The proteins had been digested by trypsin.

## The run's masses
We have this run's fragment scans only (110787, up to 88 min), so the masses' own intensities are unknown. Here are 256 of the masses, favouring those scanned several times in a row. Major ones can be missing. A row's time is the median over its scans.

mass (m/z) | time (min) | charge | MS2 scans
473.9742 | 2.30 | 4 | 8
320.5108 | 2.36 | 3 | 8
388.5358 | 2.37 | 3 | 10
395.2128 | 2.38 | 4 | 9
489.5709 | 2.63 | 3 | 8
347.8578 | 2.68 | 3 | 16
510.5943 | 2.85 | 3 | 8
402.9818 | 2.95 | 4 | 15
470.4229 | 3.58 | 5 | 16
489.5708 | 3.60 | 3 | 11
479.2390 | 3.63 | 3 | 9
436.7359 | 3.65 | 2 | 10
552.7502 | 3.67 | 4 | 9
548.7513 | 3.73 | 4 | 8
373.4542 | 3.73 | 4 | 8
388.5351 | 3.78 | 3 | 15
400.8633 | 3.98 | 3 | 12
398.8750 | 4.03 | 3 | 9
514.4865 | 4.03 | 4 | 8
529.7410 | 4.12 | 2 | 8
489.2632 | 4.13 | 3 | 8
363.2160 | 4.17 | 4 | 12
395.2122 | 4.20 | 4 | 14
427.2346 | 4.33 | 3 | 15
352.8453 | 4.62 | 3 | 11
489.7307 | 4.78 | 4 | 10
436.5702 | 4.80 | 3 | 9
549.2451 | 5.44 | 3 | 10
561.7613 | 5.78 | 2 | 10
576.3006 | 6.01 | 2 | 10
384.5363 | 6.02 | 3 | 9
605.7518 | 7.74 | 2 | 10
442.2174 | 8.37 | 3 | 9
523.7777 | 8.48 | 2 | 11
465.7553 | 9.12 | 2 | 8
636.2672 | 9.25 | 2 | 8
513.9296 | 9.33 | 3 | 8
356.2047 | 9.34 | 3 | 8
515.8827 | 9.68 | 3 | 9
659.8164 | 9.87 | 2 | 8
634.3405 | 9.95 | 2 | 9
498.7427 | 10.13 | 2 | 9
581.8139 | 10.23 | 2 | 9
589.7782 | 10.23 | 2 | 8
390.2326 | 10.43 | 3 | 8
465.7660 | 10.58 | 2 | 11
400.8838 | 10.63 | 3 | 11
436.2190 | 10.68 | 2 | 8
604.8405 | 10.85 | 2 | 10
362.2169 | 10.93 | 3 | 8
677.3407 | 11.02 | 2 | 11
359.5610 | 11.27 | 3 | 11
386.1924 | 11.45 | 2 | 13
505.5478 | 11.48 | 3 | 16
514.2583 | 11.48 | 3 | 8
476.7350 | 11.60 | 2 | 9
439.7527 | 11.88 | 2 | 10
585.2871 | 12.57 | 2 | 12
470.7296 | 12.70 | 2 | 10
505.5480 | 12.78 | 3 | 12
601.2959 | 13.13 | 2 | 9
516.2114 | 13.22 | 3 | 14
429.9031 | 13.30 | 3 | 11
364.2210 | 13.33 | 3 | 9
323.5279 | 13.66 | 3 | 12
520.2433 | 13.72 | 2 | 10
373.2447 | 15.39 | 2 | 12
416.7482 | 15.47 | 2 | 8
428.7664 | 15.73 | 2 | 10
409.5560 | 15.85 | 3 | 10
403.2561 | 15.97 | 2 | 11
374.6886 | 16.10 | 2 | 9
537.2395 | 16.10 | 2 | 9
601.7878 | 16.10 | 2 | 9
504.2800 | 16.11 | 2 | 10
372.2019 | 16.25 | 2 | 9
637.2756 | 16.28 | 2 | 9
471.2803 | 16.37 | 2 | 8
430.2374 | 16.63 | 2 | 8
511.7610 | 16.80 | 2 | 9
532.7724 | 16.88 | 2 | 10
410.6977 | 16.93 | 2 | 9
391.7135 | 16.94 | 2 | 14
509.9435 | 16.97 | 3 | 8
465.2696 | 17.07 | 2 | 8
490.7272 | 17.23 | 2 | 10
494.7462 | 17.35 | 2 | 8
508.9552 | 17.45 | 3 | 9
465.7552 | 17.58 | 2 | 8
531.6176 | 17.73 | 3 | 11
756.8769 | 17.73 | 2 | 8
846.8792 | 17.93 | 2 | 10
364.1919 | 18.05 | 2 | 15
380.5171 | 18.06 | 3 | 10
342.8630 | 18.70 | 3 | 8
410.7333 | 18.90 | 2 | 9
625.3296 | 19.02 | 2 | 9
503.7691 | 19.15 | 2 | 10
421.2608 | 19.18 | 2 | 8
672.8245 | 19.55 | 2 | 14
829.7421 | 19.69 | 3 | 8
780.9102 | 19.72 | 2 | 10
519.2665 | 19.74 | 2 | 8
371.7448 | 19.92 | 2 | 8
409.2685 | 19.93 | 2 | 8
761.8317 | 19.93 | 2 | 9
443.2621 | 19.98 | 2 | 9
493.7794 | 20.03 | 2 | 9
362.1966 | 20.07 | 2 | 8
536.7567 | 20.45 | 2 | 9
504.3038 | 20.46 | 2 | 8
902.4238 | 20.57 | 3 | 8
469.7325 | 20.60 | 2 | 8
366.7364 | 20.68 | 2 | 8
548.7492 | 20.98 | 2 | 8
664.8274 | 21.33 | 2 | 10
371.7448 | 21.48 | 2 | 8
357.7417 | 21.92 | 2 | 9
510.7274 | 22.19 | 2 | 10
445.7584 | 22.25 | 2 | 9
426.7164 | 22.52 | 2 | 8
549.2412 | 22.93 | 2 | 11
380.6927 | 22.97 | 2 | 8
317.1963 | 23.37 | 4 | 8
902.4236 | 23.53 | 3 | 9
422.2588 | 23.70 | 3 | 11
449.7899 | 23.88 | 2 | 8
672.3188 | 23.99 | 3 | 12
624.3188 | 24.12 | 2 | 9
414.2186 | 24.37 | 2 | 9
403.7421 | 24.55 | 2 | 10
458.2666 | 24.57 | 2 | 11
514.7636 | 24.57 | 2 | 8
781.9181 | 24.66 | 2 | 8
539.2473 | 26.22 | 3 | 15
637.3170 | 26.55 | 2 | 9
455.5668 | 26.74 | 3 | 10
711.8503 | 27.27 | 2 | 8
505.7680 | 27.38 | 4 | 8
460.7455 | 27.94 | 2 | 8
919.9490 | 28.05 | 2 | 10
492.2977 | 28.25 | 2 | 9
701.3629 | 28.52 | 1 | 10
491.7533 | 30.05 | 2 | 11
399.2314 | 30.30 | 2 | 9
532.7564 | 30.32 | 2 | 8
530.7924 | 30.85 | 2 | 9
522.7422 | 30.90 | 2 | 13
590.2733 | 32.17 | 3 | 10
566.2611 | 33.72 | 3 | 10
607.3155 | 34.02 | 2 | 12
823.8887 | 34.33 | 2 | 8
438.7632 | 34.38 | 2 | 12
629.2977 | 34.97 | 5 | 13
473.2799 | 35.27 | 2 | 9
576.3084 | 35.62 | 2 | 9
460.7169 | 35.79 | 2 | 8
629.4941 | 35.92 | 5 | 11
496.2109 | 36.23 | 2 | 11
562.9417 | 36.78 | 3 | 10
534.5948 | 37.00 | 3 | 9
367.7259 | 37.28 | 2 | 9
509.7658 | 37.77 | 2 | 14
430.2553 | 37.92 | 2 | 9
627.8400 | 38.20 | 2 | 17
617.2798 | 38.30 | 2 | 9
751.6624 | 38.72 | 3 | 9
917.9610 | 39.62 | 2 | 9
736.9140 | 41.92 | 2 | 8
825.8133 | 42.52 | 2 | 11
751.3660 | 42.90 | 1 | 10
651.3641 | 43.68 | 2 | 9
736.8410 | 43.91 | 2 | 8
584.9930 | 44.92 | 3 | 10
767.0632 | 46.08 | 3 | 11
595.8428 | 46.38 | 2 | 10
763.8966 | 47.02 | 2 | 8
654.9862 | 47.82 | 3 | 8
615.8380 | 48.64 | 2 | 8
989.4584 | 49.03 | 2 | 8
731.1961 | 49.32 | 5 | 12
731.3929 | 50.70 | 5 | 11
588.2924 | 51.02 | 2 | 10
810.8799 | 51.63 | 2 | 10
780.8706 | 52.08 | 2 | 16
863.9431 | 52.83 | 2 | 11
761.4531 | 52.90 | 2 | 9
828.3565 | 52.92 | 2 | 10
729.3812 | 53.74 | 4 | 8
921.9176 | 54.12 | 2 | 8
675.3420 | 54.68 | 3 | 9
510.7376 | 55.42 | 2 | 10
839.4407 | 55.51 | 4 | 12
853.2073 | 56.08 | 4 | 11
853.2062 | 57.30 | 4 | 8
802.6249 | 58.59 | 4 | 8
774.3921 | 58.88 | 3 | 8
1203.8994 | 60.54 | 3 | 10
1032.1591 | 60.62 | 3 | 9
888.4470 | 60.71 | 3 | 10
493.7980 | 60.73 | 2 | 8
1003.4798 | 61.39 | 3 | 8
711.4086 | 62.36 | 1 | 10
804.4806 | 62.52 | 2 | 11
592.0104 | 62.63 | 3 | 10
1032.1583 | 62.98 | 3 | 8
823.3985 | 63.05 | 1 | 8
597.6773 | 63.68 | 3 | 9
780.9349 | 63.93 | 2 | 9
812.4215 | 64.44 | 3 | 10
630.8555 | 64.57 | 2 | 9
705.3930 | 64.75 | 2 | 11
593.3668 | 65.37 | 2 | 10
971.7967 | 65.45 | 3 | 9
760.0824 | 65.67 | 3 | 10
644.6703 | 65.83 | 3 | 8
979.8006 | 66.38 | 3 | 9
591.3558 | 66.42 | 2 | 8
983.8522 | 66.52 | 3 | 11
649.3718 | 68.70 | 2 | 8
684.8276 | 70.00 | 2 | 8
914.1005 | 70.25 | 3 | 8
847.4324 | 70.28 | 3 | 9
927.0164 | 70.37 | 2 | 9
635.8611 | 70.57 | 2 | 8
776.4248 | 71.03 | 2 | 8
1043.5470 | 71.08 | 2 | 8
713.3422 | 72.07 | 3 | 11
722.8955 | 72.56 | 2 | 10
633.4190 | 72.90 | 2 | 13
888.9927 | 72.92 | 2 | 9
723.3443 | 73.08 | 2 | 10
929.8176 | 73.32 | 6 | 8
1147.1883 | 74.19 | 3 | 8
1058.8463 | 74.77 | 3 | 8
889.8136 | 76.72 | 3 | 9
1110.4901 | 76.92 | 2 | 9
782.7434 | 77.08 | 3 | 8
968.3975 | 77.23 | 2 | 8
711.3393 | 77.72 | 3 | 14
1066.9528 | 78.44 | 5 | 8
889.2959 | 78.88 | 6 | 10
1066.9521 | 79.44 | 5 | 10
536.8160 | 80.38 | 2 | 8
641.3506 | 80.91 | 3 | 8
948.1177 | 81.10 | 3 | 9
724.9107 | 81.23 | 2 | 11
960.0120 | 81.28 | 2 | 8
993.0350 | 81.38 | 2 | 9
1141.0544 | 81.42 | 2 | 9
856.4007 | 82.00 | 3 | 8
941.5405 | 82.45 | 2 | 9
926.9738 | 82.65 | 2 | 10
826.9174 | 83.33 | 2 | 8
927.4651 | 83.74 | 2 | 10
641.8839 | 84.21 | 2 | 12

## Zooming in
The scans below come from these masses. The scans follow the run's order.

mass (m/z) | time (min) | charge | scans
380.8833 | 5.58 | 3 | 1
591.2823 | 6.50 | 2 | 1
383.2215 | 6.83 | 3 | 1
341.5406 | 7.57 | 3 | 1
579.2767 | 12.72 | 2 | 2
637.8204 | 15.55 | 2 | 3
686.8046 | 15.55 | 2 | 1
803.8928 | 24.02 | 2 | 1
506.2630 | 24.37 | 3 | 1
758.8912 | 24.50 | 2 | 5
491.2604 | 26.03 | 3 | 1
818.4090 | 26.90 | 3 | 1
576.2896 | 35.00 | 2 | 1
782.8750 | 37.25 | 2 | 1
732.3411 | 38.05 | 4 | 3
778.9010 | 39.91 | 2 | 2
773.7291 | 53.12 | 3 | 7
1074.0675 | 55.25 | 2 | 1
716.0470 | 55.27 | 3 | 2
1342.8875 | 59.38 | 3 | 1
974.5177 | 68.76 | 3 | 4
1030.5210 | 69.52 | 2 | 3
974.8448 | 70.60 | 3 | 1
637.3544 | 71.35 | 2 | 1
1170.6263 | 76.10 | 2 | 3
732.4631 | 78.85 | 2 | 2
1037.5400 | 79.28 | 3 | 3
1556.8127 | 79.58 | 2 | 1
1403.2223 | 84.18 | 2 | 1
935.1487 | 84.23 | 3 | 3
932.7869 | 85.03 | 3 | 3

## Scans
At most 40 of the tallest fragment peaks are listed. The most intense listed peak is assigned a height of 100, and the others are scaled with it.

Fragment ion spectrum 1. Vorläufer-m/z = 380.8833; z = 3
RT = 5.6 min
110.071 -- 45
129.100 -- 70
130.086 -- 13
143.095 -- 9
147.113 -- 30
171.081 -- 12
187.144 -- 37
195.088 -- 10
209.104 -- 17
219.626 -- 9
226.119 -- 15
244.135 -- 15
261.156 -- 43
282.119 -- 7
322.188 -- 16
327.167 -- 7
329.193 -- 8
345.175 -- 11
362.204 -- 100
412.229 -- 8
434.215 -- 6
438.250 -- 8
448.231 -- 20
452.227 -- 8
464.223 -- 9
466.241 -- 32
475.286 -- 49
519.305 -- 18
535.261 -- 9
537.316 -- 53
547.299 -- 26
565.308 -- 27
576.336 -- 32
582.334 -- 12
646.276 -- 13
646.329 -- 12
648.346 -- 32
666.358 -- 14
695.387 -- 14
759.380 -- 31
Leading candidate: IAHGSVTITNK
Conf.: secure, 99%
Assignments: y1 (147.113), y2 (261.156), y3 (362.204), y4 (475.286), y5 (576.336), b3 (322.188), b5 (466.241), b6 (565.308), b7 (666.358), y1-NH3 (130.086), y3-NH3 (345.175), b5-H2O (448.231), b6-H2O (547.299), b7-H2O (648.346), a5 (438.250), a6 (537.316), int. HG (195.088), int. AH (209.104), int. HGS (282.119), immonium H (110.071)

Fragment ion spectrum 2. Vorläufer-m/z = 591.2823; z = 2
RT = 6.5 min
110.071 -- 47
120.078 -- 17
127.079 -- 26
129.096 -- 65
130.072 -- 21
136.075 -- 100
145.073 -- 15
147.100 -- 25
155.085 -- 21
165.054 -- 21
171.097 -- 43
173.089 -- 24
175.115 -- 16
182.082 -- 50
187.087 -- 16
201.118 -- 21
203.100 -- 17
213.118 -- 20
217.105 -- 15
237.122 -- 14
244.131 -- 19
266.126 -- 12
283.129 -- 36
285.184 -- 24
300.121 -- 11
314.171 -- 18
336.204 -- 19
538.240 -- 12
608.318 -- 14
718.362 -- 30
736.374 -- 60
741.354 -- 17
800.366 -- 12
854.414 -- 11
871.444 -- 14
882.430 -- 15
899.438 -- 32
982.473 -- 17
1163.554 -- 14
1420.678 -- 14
Leading candidate: VVHQGSQYTY
Conf.: secure, 99%
Assignments: y1 (182.082), y2 (283.129), b3 (336.204), b6 (608.318), b7 (736.374), b8 (899.438), b7-H2O (718.362), b9-H2O (982.473), a8 (871.444), int. HQ (266.126), immonium H (110.071), immonium Y (136.075)

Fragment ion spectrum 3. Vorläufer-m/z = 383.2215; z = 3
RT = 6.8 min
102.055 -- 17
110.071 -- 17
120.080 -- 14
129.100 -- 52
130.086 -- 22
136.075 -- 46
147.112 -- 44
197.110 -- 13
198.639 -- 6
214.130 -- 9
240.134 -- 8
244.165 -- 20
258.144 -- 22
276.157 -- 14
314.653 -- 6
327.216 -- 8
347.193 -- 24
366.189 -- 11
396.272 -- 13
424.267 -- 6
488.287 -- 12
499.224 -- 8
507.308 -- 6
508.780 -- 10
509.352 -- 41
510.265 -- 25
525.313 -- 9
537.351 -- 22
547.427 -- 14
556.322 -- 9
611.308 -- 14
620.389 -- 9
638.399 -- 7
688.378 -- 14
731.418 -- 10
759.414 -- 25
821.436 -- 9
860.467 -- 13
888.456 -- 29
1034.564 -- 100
Leading candidate: LGRPLTYAEK
Conf.: secure, 99%
Assignments: y1 (147.112), y2 (276.157), y3 (347.193), y4 (510.265), y5 (611.308), y7 (821.436), y9 (1034.564), b3 (327.216), b4 (424.267), b5 (537.351), b6 (638.399), y1-NH3 (130.086), y2-H2O (258.144), y9-H2O++ (508.780), b6-H2O (620.389), a4 (396.272), int. GR (214.130), immonium E (102.055), immonium Y (136.075)

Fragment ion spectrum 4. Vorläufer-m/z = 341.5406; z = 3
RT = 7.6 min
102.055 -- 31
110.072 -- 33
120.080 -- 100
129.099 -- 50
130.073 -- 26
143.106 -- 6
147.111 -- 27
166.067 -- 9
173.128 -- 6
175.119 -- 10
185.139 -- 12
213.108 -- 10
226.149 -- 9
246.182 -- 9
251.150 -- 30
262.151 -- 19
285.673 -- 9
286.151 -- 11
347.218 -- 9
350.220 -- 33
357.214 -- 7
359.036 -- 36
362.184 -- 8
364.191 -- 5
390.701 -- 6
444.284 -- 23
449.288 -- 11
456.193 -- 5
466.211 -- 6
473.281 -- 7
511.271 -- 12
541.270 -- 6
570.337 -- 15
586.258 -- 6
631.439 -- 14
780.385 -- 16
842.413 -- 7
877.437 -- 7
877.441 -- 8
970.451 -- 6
Leading candidate: IHVVEPTVK as its M+1 isotope
Conf.: secure, 99%
Assignments: y1 (147.111), y2 (246.182), y4 (444.284), b2 (251.150), b3 (350.220), b4 (449.288), immonium E (102.055), immonium H (110.072)

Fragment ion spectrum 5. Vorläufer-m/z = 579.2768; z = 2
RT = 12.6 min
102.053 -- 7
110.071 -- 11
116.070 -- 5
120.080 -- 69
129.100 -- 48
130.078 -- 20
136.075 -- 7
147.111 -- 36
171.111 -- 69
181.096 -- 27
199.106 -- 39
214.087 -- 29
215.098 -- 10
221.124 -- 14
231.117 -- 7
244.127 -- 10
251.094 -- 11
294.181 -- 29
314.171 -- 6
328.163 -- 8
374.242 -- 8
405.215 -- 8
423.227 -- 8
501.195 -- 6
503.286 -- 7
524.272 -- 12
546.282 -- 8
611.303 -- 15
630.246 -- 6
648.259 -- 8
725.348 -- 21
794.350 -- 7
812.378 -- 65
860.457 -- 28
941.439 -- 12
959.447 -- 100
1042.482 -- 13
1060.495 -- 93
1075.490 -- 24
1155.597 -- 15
Leading candidate: PTFSNSTEFK
Conf.: secure, 99%
Assignments: y1 (147.111), y2 (294.181), y3 (423.227), y4 (524.272), y5 (611.303), y6 (725.348), y7 (812.378), y8 (959.447), y9 (1060.495), b2 (199.106), y3-H2O (405.215), y8-H2O (941.439), y9-H2O (1042.482), b2-H2O (181.096), b3-H2O (328.163), a2 (171.111), immonium E (102.053), immonium F (120.080)

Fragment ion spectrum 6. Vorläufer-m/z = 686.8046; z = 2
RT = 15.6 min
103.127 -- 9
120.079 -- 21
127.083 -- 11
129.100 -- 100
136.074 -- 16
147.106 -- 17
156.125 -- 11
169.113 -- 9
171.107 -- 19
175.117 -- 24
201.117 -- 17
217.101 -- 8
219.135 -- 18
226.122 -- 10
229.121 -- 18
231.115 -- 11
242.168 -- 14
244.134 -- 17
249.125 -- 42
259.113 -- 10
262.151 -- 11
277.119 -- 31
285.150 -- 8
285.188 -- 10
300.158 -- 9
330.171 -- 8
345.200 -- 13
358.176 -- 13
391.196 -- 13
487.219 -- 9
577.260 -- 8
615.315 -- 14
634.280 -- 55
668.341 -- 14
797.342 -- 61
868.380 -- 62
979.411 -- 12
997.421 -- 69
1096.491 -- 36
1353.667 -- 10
Leading candidate: EFVEAYGADESR
Conf.: secure, 99%
Assignments: y1 (175.117), y2 (262.151), y3 (391.196), y5 (577.260), y6 (634.280), y7 (797.342), y8 (868.380), y9 (997.421), y10 (1096.491), b2 (277.119), y9-H2O (979.411), b3-H2O (358.176), b4-H2O (487.219), a2 (249.125), int. VE (229.121), int. VEA (300.158), immonium F (120.079), immonium Y (136.074)

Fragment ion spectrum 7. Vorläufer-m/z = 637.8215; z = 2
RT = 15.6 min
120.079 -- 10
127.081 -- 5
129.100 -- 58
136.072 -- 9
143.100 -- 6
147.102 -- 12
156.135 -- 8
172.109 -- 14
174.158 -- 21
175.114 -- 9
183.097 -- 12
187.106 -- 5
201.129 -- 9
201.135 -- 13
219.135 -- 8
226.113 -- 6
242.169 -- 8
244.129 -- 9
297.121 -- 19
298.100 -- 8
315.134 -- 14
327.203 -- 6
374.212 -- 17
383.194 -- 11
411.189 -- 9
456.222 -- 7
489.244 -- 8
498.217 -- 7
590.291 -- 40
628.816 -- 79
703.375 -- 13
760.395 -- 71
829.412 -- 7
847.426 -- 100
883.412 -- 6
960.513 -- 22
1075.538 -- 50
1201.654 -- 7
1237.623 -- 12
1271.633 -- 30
Leading candidate: QADLSGITDQAR
Conf.: secure, 99%
Assignments: y3 (374.212), y4 (489.244), y5 (590.291), y6 (703.375), y7 (760.395), y8 (847.426), y9 (960.513), y10 (1075.538), b3 (315.134), y8-H2O (829.412), b3-H2O (297.121), b3-NH3 (298.100), b4-NH3 (411.189), b5-NH3 (498.217), b9-H2O (883.412), a2 (172.109), precursor-H2O++ (628.816)

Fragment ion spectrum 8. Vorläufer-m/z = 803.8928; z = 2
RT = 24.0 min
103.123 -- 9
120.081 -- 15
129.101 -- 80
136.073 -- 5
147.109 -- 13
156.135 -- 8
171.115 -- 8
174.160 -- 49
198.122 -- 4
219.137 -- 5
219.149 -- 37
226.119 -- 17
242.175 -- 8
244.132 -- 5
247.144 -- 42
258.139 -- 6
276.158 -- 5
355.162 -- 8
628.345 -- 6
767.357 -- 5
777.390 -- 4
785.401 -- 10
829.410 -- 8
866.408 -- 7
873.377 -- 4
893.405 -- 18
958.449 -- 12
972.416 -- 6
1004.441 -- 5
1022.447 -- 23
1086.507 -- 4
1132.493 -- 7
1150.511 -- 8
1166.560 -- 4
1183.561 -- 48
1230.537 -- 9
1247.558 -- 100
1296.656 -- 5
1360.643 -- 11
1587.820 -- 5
Leading candidate: FVLPQEGGM[Oxidation]EQVEK
Conf.: probable, 90%
Assignments: y2 (276.158), y8 (893.405), y9 (1022.447), y10 (1150.511), y11 (1247.558), y12 (1360.643), b2 (247.144), y1-H2O (129.101), y8-CH4SO (829.410), y9-CH4SO (958.449), y9-H2O (1004.441), y10-CH4SO (1086.507), y10-H2O (1132.493), y11-CH4SO (1183.561), y11-NH3 (1230.537), a2 (219.149), int. PQ-CO (198.122), int. PQ (226.119), int. PQE (355.162), immonium F (120.081)

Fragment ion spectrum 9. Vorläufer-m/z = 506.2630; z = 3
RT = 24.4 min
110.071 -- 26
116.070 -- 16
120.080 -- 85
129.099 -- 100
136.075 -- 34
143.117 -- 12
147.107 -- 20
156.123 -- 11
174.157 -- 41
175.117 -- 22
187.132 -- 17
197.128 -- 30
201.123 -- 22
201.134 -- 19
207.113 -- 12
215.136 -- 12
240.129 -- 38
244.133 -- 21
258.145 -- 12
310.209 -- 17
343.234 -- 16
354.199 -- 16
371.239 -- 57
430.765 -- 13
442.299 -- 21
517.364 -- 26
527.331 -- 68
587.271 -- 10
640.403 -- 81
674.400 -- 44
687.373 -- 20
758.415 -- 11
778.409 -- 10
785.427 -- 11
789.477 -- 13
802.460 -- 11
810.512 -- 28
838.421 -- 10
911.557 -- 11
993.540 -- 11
Leading candidate: LTENEQQFGVPVR
Conf.: secure, 99%
Assignments: y1 (175.117), y3 (371.239), y5 (527.331), y6 (674.400), y7 (802.460), b2 (215.136), b5 (587.271), y7-NH3 (785.427), b2-H2O (197.128), immonium F (120.080)

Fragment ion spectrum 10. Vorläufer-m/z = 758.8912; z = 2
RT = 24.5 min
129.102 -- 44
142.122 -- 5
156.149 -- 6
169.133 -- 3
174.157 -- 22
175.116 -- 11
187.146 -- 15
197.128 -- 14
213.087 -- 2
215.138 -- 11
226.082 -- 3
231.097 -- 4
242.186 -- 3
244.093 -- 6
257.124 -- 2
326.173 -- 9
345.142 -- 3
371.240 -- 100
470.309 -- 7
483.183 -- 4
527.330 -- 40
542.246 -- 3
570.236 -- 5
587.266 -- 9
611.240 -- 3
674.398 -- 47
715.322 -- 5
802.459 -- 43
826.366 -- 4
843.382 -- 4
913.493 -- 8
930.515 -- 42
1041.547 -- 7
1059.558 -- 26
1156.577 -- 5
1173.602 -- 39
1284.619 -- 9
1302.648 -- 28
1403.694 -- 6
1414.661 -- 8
Same neutral mass as scan 9, in a different charge state and at about the same time. The peaks in common include that scan's b2, b5, y1, y3, y5, y6 and y7.
Leading candidate: LTENEQQFGVPVR
Conf.: secure, 99%
Assignments: y1 (175.116), y3 (371.240), y4 (470.309), y5 (527.330), y6 (674.398), y7 (802.459), y8 (930.515), y9 (1059.558), y10 (1173.602), y11 (1302.648), y12 (1403.694), b2 (215.138), b5 (587.266), b6 (715.322), b7 (843.382), y8-NH3 (913.493), y9-H2O (1041.547), y10-NH3 (1156.577), y11-H2O (1284.619), b2-H2O (197.128), b3-H2O (326.173), b5-NH3 (570.236), b7-NH3 (826.366), a2 (187.146), int. TE-H2O (213.087), int. EN-H2O (226.082), int. TE (231.097), int. EN (244.093), int. QQ (257.124), int. TEN (345.142)

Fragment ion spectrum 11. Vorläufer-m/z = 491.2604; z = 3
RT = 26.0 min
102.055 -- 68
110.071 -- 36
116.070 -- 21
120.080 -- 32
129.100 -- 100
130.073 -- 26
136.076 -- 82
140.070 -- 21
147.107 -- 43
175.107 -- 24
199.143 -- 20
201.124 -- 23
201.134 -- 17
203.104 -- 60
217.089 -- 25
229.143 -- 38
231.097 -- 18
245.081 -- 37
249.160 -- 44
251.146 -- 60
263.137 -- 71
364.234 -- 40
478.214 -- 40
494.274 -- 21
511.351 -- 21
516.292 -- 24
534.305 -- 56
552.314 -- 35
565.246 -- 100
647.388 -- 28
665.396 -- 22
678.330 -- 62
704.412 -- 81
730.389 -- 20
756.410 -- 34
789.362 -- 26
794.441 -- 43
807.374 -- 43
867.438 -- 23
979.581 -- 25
Leading candidate: LHLSTIELSSEDK
Conf.: secure, 99%
Assignments: y4 (478.214), y5 (565.246), y6 (678.330), y7 (807.374), b3 (364.234), b5 (552.314), b6 (665.396), b7 (794.441), y4-NH3++ (231.097), y7-H2O (789.362), b5-H2O (534.305), b6-H2O (647.388), immonium E (102.055), immonium H (110.071)

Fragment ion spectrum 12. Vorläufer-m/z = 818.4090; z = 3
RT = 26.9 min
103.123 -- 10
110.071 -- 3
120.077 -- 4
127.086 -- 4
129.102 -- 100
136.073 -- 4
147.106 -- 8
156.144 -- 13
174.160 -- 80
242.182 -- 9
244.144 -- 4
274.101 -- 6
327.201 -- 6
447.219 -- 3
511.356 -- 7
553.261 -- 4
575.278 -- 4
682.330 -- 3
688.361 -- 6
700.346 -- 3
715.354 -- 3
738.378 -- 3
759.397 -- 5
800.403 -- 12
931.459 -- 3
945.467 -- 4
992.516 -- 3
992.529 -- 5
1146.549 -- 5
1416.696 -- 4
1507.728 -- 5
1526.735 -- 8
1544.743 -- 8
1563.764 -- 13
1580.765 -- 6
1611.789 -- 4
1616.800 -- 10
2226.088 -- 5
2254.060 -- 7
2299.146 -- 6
Leading candidate: LNGSLQEVHNTLSNDAAIQGNEK as its M+1 isotope
Conf.: probable, 85%
Other candidates: another sequence or form (outside chance, 15%)
Assignments: y4 (447.219), y5 (575.278), y6 (688.361), y7 (759.397), y9 (945.467), y11 (1146.549), y15 (1611.789), b14 (1507.728), y1-H2O (129.102), immonium H (110.071)

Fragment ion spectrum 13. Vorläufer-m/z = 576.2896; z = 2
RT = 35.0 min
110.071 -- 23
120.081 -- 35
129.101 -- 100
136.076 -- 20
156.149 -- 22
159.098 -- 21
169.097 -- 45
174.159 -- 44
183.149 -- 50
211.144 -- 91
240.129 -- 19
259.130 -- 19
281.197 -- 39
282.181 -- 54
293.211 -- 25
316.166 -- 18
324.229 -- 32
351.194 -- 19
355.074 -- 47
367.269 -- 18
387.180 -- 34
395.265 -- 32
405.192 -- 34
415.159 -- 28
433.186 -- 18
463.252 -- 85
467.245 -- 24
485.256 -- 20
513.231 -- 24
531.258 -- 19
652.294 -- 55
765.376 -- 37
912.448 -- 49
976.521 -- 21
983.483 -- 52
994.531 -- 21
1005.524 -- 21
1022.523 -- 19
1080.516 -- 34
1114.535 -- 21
Leading candidate: APAFIGEN[Deamidated]GFK
Conf.: probable, 90%
Assignments: y6 (652.294), y7 (765.376), y8 (912.448), y9 (983.483), b2 (169.097), y1-H2O (129.101), int. PAF (316.166), immonium F (120.081)

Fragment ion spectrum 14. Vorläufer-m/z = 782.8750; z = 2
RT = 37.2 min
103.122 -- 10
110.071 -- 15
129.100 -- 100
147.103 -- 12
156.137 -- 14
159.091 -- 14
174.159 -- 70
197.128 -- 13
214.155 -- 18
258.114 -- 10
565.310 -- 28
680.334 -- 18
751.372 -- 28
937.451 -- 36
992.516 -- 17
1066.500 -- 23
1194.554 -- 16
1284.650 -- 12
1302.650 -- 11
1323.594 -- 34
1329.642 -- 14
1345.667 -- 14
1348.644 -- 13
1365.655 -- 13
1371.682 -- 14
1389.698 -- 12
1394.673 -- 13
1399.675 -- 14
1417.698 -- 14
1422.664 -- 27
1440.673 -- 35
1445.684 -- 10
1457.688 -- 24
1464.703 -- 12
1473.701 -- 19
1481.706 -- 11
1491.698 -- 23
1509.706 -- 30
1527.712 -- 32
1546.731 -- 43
Leading candidate: QIEQEWADGSFVR
Conf.: secure, 99%
Assignments: y5 (565.310), y6 (680.334), y7 (751.372), y8 (937.451), y9 (1066.500), y10 (1194.554), y11 (1323.594), a2 (214.155), immonium W (159.091)

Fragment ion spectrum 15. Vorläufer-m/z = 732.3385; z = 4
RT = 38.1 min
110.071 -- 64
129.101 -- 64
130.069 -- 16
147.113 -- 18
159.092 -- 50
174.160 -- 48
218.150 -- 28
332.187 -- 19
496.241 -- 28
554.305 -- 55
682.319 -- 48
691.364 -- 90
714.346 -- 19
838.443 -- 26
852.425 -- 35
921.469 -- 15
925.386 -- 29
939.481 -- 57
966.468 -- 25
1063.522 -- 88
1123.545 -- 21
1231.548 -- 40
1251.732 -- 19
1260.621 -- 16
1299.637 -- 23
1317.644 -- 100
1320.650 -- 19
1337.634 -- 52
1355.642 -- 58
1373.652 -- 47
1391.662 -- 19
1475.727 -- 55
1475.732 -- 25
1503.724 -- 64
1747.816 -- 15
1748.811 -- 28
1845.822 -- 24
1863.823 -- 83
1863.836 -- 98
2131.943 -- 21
Leading candidate: NRPSVHFTPSHGWMNDPNGLWYDAK
Conf.: secure, 99%
Assignments: y1 (147.113), y2 (218.150), y4 (496.241), y5 (682.319), y7 (852.425), y8 (966.468), y9 (1063.522), b5 (554.305), b6 (691.364), b8 (939.481), b11 (1260.621), b12 (1317.644), b13 (1503.724), b15 (1748.811), b16 (1863.836), b19 (2131.943), y1-H2O (129.101), b8-H2O (921.469), b12-H2O (1299.637), b16-H2O (1845.822), a13 (1475.732), immonium H (110.071), immonium W (159.092)

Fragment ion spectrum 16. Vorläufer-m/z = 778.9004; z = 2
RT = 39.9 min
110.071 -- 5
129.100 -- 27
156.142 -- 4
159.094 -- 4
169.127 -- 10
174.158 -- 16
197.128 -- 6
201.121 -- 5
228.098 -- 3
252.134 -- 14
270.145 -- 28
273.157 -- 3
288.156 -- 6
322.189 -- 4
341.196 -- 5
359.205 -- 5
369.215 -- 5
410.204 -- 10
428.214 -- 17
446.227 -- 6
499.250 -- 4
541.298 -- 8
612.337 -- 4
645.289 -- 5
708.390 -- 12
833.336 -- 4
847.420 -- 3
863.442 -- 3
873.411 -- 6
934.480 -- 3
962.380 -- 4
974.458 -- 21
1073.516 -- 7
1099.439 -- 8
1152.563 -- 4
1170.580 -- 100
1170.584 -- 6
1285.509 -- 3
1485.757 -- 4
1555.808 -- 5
Leading candidate: VSTVPVTSTSFEFR
Conf.: probable, 90%
Assignments: y2 (322.189), y7 (873.411), y8 (974.458), y10 (1170.580), b3 (288.156), y10-H2O (1152.563), b3-H2O (270.145), b4-H2O (369.215), int. VP (197.128)

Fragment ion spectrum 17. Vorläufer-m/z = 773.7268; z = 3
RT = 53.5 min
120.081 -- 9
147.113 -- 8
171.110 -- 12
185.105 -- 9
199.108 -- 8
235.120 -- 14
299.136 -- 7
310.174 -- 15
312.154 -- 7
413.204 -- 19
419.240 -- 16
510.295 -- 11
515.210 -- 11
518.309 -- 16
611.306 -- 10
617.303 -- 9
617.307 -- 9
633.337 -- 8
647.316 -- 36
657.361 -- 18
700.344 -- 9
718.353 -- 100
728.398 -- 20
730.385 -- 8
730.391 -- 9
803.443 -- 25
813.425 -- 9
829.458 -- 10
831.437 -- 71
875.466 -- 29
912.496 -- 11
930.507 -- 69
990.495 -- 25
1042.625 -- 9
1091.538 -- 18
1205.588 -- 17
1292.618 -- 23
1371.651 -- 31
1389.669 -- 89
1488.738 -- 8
Leading candidate: TPVDPHAIVPSNTDFAFSLYK
Conf.: secure, 99%
Assignments: y1 (147.113), y2 (310.174), y4 (510.295), y5 (657.361), y6 (728.398), y7 (875.466), y8 (990.495), y9 (1091.538), y10 (1205.588), y11 (1292.618), y12 (1389.669), y13 (1488.738), b2 (199.108), b4 (413.204), b6 (647.316), b7 (718.353), b8 (831.437), b9 (930.507), y12-H2O (1371.651), b7-H2O (700.344), b8-H2O (813.425), b9-H2O (912.496), a8 (803.443), int. PH (235.120), int. PSN (299.136), int. PVD (312.154), int. PHAI (419.240), int. PSNTD (515.210), int. PHAIV (518.309), int. PVDPHA (617.307), immonium F (120.081)

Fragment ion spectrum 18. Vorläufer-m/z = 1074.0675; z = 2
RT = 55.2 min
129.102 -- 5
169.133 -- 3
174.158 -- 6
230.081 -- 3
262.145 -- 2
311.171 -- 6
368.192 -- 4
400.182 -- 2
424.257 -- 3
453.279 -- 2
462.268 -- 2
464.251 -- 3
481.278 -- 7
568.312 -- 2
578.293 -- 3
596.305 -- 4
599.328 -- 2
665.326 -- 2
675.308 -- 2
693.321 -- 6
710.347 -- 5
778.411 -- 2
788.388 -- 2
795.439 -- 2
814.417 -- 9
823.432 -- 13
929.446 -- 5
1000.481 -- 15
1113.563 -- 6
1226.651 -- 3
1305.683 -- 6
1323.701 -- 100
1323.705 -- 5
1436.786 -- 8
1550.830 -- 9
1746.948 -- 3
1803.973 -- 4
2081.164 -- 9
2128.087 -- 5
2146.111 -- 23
Leading candidate: DGGLGPVNIPLIADTNHSLSR as its M+1 isotope
Conf.: secure, 99%
Assignments: y4 (462.268), y5 (599.328), y7 (814.417), y8 (929.446), y9 (1000.481), y10 (1113.563), y11 (1226.651), y12 (1323.701), y13 (1436.786), y14 (1550.830), y16 (1746.948), y17 (1803.973), b5 (400.182), b7 (596.305), b8 (710.347), b9 (823.432), y12-H2O (1305.683), b7-H2O (578.293), b8-NH3 (693.321), a7 (568.312), a9 (795.439), int. PVN (311.171), int. GPVN (368.192), int. PVNI (424.257)

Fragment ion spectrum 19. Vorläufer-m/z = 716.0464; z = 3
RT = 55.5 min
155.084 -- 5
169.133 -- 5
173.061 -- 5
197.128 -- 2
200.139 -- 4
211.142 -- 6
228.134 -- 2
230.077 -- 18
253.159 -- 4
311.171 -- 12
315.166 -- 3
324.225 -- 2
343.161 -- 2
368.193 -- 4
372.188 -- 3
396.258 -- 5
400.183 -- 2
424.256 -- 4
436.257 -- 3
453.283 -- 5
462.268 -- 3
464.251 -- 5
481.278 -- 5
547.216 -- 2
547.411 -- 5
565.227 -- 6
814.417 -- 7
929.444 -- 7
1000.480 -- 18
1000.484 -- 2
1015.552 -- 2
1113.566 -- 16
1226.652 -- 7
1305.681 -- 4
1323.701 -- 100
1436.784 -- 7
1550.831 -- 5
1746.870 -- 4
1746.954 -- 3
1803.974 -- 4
Leading candidate: DGGLGPVNIPLIADTNHSLSR
Conf.: secure, 99%
Assignments: y4 (462.268), y7 (814.417), y8 (929.444), y9 (1000.480), y10 (1113.566), y11 (1226.652), y12 (1323.701), y13 (1436.784), y14 (1550.831), y16 (1746.954), y17 (1803.974), b3 (230.077), b4 (343.161), b5 (400.183), y12-H2O (1305.681), b11-H2O (1015.552), a4 (315.166), a5 (372.188), int. PV-CO (169.133), int. PV (197.128), int. NI-CO (200.139), int. IP (211.142), int. NI (228.134), int. PVN (311.171), int. GPVN (368.193), int. PVNI (424.256)

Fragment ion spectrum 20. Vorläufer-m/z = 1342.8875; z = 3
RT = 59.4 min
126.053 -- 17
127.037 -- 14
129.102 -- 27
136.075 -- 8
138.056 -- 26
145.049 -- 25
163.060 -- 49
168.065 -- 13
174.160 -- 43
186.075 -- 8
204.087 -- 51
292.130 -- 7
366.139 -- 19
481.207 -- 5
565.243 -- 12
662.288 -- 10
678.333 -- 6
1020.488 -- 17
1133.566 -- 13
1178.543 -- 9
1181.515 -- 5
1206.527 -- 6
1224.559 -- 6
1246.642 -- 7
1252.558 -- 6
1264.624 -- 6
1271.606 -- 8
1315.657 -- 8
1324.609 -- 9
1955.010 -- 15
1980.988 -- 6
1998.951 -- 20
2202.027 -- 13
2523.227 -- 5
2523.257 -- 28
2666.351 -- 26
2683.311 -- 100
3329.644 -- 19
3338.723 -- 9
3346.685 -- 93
Leading candidate: N[Glycan:HexNAc2Hex10]FTSDTSLIDNLLSDESK as its M+1 isotope
Conf.: probable, 90%
Assignments: y5 (565.243), y6 (678.333), y9 (1020.488), y10 (1133.566), y11 (1246.642), y1-H2O (129.102), y12-H2O (1315.657), HexNAc fragment oxonium (138.056), HexNAc-2H2O oxonium (168.065), HexNAc-H2O oxonium (186.075), HexNAc oxonium (204.087), HexHexNAc oxonium (366.139), Y0 (1998.951), Y1 (2202.027)

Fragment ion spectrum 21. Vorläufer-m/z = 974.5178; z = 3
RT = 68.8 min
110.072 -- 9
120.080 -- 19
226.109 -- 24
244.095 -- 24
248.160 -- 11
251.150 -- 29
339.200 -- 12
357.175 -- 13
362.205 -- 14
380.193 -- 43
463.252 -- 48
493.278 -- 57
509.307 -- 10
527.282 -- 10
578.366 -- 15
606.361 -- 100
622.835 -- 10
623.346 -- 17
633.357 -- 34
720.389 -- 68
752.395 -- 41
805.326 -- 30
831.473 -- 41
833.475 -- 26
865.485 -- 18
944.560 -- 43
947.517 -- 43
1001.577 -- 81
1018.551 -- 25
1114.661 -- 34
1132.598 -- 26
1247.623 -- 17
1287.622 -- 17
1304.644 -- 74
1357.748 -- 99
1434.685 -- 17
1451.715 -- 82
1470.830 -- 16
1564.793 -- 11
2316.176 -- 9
Leading candidate: LHEILPQLGINEIFGDNANLSGITNTK
Conf.: secure, 99%
Assignments: y2 (248.160), y3 (362.205), y4 (463.252), y6 (633.357), y7 (720.389), y8 (833.475), y9 (947.517), y10 (1018.551), y11 (1132.598), y12 (1247.623), y13 (1304.644), y14 (1451.715), y15 (1564.793), y22 (2316.176), b2 (251.150), b3 (380.193), b4 (493.278), b5 (606.361), b7 (831.473), b8 (944.560), b9 (1001.577), b10 (1114.661), b12 (1357.748), b13 (1470.830), y13-NH3 (1287.622), y14-NH3 (1434.685), a5 (578.366), int. NE (244.095), int. LPQ (339.200), int. INE (357.175), int. PQLGI (509.307), immonium H (110.072), immonium F (120.080)

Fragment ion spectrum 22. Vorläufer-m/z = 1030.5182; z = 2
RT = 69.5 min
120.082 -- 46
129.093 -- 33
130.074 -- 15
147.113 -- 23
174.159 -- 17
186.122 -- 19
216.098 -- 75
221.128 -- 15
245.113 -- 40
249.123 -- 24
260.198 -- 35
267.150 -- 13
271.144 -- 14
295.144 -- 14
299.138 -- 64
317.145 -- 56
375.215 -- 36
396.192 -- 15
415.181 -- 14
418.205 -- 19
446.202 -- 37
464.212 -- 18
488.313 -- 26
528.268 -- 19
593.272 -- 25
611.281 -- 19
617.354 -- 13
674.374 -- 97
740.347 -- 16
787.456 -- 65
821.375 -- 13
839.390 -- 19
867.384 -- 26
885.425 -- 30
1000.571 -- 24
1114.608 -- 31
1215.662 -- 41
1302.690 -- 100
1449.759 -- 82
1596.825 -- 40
Leading candidate: TNTFFFSTNNVIGEIDIK
Conf.: secure, 99%
Assignments: y1 (147.113), y2 (260.198), y4 (488.313), y5 (617.354), y6 (674.374), y7 (787.456), y9 (1000.571), y10 (1114.608), y11 (1215.662), y12 (1302.690), y13 (1449.759), y14 (1596.825), b2 (216.098), b3 (317.145), b4 (464.212), b5 (611.281), b3-H2O (299.138), b4-H2O (446.202), b5-H2O (593.272), b6-H2O (740.347), int. TF-CO (221.128), int. TF (249.123), int. FF-CO (267.150), int. FF (295.144), int. TFF (396.192), int. GEID (415.181), immonium F (120.082)

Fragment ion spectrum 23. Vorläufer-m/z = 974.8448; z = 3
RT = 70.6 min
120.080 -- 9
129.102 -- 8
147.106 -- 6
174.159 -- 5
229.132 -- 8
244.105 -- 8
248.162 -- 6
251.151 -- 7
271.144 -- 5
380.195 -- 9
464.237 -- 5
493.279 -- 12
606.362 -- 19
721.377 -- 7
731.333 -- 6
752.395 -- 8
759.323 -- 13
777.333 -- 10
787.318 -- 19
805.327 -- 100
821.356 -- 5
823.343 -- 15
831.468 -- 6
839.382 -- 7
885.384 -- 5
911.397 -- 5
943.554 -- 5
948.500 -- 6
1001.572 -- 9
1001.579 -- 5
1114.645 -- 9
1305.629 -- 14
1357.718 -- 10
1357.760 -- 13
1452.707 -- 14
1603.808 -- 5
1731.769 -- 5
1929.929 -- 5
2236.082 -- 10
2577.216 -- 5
Relative to scan 21, this peptide measures about 0.98 Da heavier. Shared peaks include scan 21's b2, b3, b4, b5, b7, b9, b12 and y2. Shifted by that mass: scan 21's y4 to 464.237, y7 to 721.377, y9 to 948.500, y13 to 1305.629, y14 to 1452.707.
Leading candidate: LHEILPQLGINEIFGDNANLSGITN[Deamidated]TK
Conf.: probable, 95%
Assignments: y2 (248.162), y4 (464.237), y7 (721.377), y9 (948.500), y13 (1305.629), y14 (1452.707), b2 (251.151), b3 (380.195), b4 (493.279), b5 (606.362), b7 (831.468), b9 (1001.579), b12 (1357.760), y1-H2O (129.102), immonium F (120.080)

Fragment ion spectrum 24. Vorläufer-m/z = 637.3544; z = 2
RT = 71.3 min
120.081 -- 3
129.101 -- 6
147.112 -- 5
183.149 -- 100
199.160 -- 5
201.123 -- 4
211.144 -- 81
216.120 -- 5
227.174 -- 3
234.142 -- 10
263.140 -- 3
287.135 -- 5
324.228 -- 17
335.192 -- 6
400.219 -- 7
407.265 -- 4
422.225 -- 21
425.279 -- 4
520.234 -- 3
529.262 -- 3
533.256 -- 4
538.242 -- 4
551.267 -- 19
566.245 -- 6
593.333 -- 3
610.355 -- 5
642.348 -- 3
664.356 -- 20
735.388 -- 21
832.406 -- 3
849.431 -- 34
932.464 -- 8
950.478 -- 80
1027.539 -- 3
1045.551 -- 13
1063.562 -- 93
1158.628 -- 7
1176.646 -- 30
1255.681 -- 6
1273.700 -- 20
Leading candidate: PLLTNALESTSK
Conf.: secure, 99%
Assignments: y1 (147.112), y2 (234.142), y3 (335.192), y4 (422.225), y5 (551.267), y6 (664.356), y7 (735.388), y8 (849.431), y9 (950.478), y10 (1063.562), y11 (1176.646), b2 (211.144), b3 (324.228), b4 (425.279), b6 (610.355), y1-H2O (129.101), y5-H2O (533.256), y8-NH3 (832.406), y9-H2O (932.464), y10-H2O (1045.551), y11-H2O (1158.628), b4-H2O (407.265), b6-NH3 (593.333), a2 (183.149), precursor (1273.700), int. LL (227.174), int. TNA (287.135), int. LTNA (400.219)

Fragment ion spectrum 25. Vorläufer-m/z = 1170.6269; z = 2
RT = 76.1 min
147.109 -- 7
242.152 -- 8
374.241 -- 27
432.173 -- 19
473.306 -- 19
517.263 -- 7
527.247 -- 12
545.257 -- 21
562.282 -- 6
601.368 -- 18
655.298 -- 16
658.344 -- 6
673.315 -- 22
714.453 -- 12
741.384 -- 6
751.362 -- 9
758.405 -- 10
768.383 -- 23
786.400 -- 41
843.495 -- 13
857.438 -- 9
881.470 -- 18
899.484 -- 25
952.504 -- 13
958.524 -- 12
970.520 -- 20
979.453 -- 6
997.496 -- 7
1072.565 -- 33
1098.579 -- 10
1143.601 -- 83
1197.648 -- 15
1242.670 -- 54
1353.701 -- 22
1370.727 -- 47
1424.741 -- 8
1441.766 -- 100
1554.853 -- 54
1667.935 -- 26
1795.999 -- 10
Leading candidate: TSDQLQLLAQVANDELQVNIK
Conf.: secure, 99%
Assignments: y3 (374.241), y4 (473.306), y5 (601.368), y6 (714.453), y7 (843.495), y8 (958.524), y9 (1072.565), y10 (1143.601), y11 (1242.670), y12 (1370.727), y13 (1441.766), y14 (1554.853), y15 (1667.935), y16 (1795.999), b4 (432.173), b5 (545.257), b6 (673.315), b7 (786.400), b8 (899.484), b9 (970.520), b10 (1098.579), b11 (1197.648), y12-NH3 (1353.701), y13-NH3 (1424.741), b5-H2O (527.247), b7-H2O (768.383), b8-H2O (881.470), b9-H2O (952.504), a5 (517.263), a7 (758.405), int. QL (242.152)

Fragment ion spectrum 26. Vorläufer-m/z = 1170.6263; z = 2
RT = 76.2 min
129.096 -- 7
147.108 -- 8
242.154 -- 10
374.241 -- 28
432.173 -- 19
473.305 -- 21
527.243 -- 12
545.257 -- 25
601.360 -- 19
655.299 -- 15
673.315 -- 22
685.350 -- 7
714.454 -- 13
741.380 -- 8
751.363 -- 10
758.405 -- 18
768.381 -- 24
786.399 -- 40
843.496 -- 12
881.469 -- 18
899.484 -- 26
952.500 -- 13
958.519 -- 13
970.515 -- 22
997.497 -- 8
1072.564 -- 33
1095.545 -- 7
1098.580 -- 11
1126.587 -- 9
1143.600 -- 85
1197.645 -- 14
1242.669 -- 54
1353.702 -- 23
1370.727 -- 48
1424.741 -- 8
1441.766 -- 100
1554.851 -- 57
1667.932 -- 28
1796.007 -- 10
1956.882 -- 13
Same precursor as scan 25 and at about the same time. Recurring here: scan 25's y9, y10, y11, y12, y13, y14, y15 and y16.
Leading candidate: TSDQLQLLAQVANDELQVNIK
Conf.: secure, 99%
Assignments: y3 (374.241), y4 (473.305), y6 (714.454), y7 (843.496), y8 (958.519), y9 (1072.564), y10 (1143.600), y11 (1242.669), y12 (1370.727), y13 (1441.766), y14 (1554.851), y15 (1667.932), y16 (1796.007), b4 (432.173), b5 (545.257), b6 (673.315), b7 (786.399), b8 (899.484), b9 (970.515), b10 (1098.580), b11 (1197.645), y12-NH3 (1353.702), y13-NH3 (1424.741), b5-H2O (527.243), b6-H2O (655.299), b8-H2O (881.469), a7 (758.405)

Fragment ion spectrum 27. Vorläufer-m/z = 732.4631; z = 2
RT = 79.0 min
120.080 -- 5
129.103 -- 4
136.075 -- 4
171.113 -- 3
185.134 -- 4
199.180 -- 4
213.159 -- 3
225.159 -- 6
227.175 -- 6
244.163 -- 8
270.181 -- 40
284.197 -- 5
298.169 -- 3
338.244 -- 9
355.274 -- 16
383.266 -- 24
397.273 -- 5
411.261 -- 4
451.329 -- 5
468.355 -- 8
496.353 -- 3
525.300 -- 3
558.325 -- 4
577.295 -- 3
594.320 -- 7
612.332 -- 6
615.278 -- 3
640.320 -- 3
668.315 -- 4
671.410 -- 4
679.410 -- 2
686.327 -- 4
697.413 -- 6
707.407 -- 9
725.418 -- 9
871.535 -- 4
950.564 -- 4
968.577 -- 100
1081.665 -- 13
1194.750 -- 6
Leading candidate: LGVLLPSLLNSLPK
Conf.: secure, 99%
Assignments: y2 (244.163), y5 (558.325), y6 (671.410), y8 (871.535), y9 (968.577), y10 (1081.665), y11 (1194.750), b2 (171.113), b3 (270.181), b4 (383.266), b5 (496.353), y1-H2O (129.103), y9-H2O (950.564), a4 (355.274), a5 (468.355), int. LL-CO (199.180), int. VL (213.159), int. LL (227.175), int. LLPS (411.261), int. PSLLN (525.300)

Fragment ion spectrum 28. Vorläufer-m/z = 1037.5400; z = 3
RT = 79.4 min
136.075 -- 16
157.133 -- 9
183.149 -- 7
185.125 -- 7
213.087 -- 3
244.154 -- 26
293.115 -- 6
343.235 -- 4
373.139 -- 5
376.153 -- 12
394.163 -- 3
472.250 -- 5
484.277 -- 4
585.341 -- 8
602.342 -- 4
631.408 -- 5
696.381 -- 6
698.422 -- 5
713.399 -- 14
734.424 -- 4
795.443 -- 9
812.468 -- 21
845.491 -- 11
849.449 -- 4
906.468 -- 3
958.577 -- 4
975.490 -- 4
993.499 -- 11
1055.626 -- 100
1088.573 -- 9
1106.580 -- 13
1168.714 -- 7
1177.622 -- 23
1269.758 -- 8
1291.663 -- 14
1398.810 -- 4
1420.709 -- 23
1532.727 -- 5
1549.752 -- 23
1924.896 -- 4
Leading candidate: AILDAIHDGSLANEEYETLPIFNLQVPK
Conf.: secure, 98%
Assignments: y3 (343.235), y6 (698.422), y7 (845.491), y8 (958.577), y9 (1055.626), y10 (1168.714), y11 (1269.758), y12 (1398.810), b2 (185.125), b5 (484.277), b7 (734.424), b8 (849.449), b9 (906.468), b10 (993.499), b11 (1106.580), b12 (1177.622), b13 (1291.663), b14 (1420.709), b15 (1549.752), b10-H2O (975.490), b11-H2O (1088.573), b15-NH3 (1532.727), b18-H2O (1924.896), a2 (157.133), int. EY (293.115), int. NEE (373.139), int. YET-H2O (376.153), int. YET (394.163), int. PIFNL (585.341), int. PIFNLQ (713.399), immonium Y (136.075)

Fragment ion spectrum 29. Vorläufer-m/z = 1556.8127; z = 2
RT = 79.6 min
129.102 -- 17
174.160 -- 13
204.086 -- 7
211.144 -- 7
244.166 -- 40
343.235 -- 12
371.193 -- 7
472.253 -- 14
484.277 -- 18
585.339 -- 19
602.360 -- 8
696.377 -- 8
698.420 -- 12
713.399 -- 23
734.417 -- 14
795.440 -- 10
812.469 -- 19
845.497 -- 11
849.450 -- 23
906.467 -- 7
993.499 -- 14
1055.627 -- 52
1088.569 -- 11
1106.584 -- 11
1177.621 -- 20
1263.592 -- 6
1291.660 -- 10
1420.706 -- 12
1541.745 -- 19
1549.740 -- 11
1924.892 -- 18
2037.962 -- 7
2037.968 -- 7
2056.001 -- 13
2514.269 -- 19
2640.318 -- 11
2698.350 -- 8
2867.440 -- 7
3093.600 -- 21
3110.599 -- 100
Leading candidate: AILDAIHDGSLANEEYETLPIFNLQVPK as its M+2 isotope
Conf.: secure, 99%
Assignments: y2 (244.166), y3 (343.235), y6 (698.420), y7 (845.497), y9 (1055.627), y22 (2514.269), y24 (2698.350), b5 (484.277), b7 (734.417), b8 (849.450), b9 (906.467), b10 (993.499), b11 (1106.584), b12 (1177.621), b13 (1291.660), b14 (1420.706), b15 (1549.740), b19 (2056.001), b24 (2640.318), b26 (2867.440), y1-H2O (129.102), b11-H2O (1088.569), b18-H2O (1924.892), b19-H2O (2037.968), precursor (3110.599), int. LP (211.144), int. PIFN (472.253), int. PIFNL (585.339), int. PIFNLQ (713.399)

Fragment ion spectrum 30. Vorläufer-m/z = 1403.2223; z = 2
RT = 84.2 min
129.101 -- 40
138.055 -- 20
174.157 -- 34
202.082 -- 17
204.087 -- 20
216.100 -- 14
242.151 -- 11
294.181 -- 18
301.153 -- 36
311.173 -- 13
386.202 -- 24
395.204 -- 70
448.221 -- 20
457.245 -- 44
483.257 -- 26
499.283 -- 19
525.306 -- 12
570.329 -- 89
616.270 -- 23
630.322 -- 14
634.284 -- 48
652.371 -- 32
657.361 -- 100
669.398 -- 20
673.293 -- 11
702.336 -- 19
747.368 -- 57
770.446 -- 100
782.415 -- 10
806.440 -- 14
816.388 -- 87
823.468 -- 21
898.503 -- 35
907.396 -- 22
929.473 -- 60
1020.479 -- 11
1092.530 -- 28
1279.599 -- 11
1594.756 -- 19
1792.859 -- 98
Leading candidate: NTIGLAVTAGIPTPAFSTALSFYDGYR as its M+2 isotope
Conf.: secure, 99%
Assignments: y3 (395.204), y5 (673.293), y7 (907.396), y8 (1020.479), y11 (1279.599), y14 (1594.756), y16 (1792.859), b2 (216.100), b4 (386.202), b5 (499.283), b6 (570.329), b7 (669.398), b8 (770.446), b10 (898.503), b3-H2O (311.173), b7-NH3 (652.371), b9-H2O (823.468), int. GLA (242.151)

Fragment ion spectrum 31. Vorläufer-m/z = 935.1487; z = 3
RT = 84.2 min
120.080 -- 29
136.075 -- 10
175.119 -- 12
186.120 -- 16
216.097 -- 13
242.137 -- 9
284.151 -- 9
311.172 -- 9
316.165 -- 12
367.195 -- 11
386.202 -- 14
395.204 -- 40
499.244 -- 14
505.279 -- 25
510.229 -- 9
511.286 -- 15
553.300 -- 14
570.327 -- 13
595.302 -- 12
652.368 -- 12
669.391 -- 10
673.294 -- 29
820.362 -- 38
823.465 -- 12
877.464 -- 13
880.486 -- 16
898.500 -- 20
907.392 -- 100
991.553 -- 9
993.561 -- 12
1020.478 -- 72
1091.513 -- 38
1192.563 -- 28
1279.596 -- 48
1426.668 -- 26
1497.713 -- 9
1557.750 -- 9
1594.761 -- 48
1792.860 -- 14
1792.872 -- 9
Leading candidate: NTIGLAVTAGIPTPAFSTALSFYDGYR
Conf.: secure, 99%
Assignments: y1 (175.119), y3 (395.204), y4 (510.229), y5 (673.294), y6 (820.362), y7 (907.392), y8 (1020.478), y9 (1091.513), y10 (1192.563), y11 (1279.596), y12 (1426.668), y13 (1497.713), y14 (1594.761), y16 (1792.860), b2 (216.097), b4 (386.202), b6 (570.327), b7 (669.391), b10 (898.500), b3-H2O (311.172), b6-NH3 (553.300), b7-NH3 (652.368), b9-H2O (823.465), b10-H2O (880.486), b11-H2O (993.561), int. PAF (316.165), int. PTPA (367.195), immonium F (120.080), immonium Y (136.075)

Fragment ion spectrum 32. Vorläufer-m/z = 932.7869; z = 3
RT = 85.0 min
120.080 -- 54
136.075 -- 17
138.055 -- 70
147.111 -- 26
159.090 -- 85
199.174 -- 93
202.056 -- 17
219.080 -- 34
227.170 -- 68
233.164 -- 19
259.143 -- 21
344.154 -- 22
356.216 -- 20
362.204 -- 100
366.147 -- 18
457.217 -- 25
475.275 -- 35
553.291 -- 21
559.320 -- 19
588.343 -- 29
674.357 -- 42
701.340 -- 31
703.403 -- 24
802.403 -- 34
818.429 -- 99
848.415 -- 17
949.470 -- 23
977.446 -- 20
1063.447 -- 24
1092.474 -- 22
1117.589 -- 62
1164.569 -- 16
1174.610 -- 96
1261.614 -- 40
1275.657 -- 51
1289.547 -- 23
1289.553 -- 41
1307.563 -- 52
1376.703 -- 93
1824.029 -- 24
Leading candidate: LLETEDFEDNTITTGWLDDLISQK
Conf.: secure, 99%
Assignments: y1 (147.111), y3 (362.204), y6 (703.403), y7 (818.429), y9 (1117.589), y10 (1174.610), y11 (1275.657), y12 (1376.703), b3 (356.216), b6 (701.340), b8 (977.446), b9 (1092.474), b11 (1307.563), b11-H2O (1289.553), immonium F (120.080), immonium W (159.090)

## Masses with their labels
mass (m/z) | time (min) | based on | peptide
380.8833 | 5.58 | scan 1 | IAHGSVTITNK
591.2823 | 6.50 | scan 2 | VVHQGSQYTY
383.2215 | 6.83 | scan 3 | LGRPLTYAEK
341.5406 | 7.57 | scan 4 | IHVVEPTVK as its M+1 isotope
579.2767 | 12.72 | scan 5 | PTFSNSTEFK
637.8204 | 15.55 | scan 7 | QADLSGITDQAR
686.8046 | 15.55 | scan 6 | EFVEAYGADESR
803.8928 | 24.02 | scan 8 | FVLPQEGGM[Oxidation]EQVEK
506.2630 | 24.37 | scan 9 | LTENEQQFGVPVR
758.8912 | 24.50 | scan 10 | LTENEQQFGVPVR
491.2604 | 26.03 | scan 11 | LHLSTIELSSEDK
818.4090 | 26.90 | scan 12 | LNGSLQEVHNTLSNDAAIQGNEK as its M+1 isotope
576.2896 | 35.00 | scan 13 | APAFIGEN[Deamidated]GFK
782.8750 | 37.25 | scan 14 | QIEQEWADGSFVR
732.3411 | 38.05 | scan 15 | NRPSVHFTPSHGWMNDPNGLWYDAK
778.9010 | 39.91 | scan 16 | VSTVPVTSTSFEFR
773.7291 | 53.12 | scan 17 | TPVDPHAIVPSNTDFAFSLYK
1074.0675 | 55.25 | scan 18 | DGGLGPVNIPLIADTNHSLSR as its M+1 isotope
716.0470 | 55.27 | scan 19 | DGGLGPVNIPLIADTNHSLSR
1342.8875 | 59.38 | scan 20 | N[Glycan:HexNAc2Hex10]FTSDTSLIDNLLSDESK as its M+1 isotope
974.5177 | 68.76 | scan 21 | LHEILPQLGINEIFGDNANLSGITNTK
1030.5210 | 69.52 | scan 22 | TNTFFFSTNNVIGEIDIK
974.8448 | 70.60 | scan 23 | LHEILPQLGINEIFGDNANLSGITN[Deamidated]TK
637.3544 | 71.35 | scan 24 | PLLTNALESTSK
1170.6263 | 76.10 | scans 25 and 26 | TSDQLQLLAQVANDELQVNIK
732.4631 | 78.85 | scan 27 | LGVLLPSLLNSLPK
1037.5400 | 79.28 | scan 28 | AILDAIHDGSLANEEYETLPIFNLQVPK
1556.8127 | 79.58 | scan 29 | AILDAIHDGSLANEEYETLPIFNLQVPK as its M+2 isotope
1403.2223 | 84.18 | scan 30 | NTIGLAVTAGIPTPAFSTALSFYDGYR as its M+2 isotope
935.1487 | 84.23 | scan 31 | NTIGLAVTAGIPTPAFSTALSFYDGYR
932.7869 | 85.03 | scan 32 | LLETEDFEDNTITTGWLDDLISQK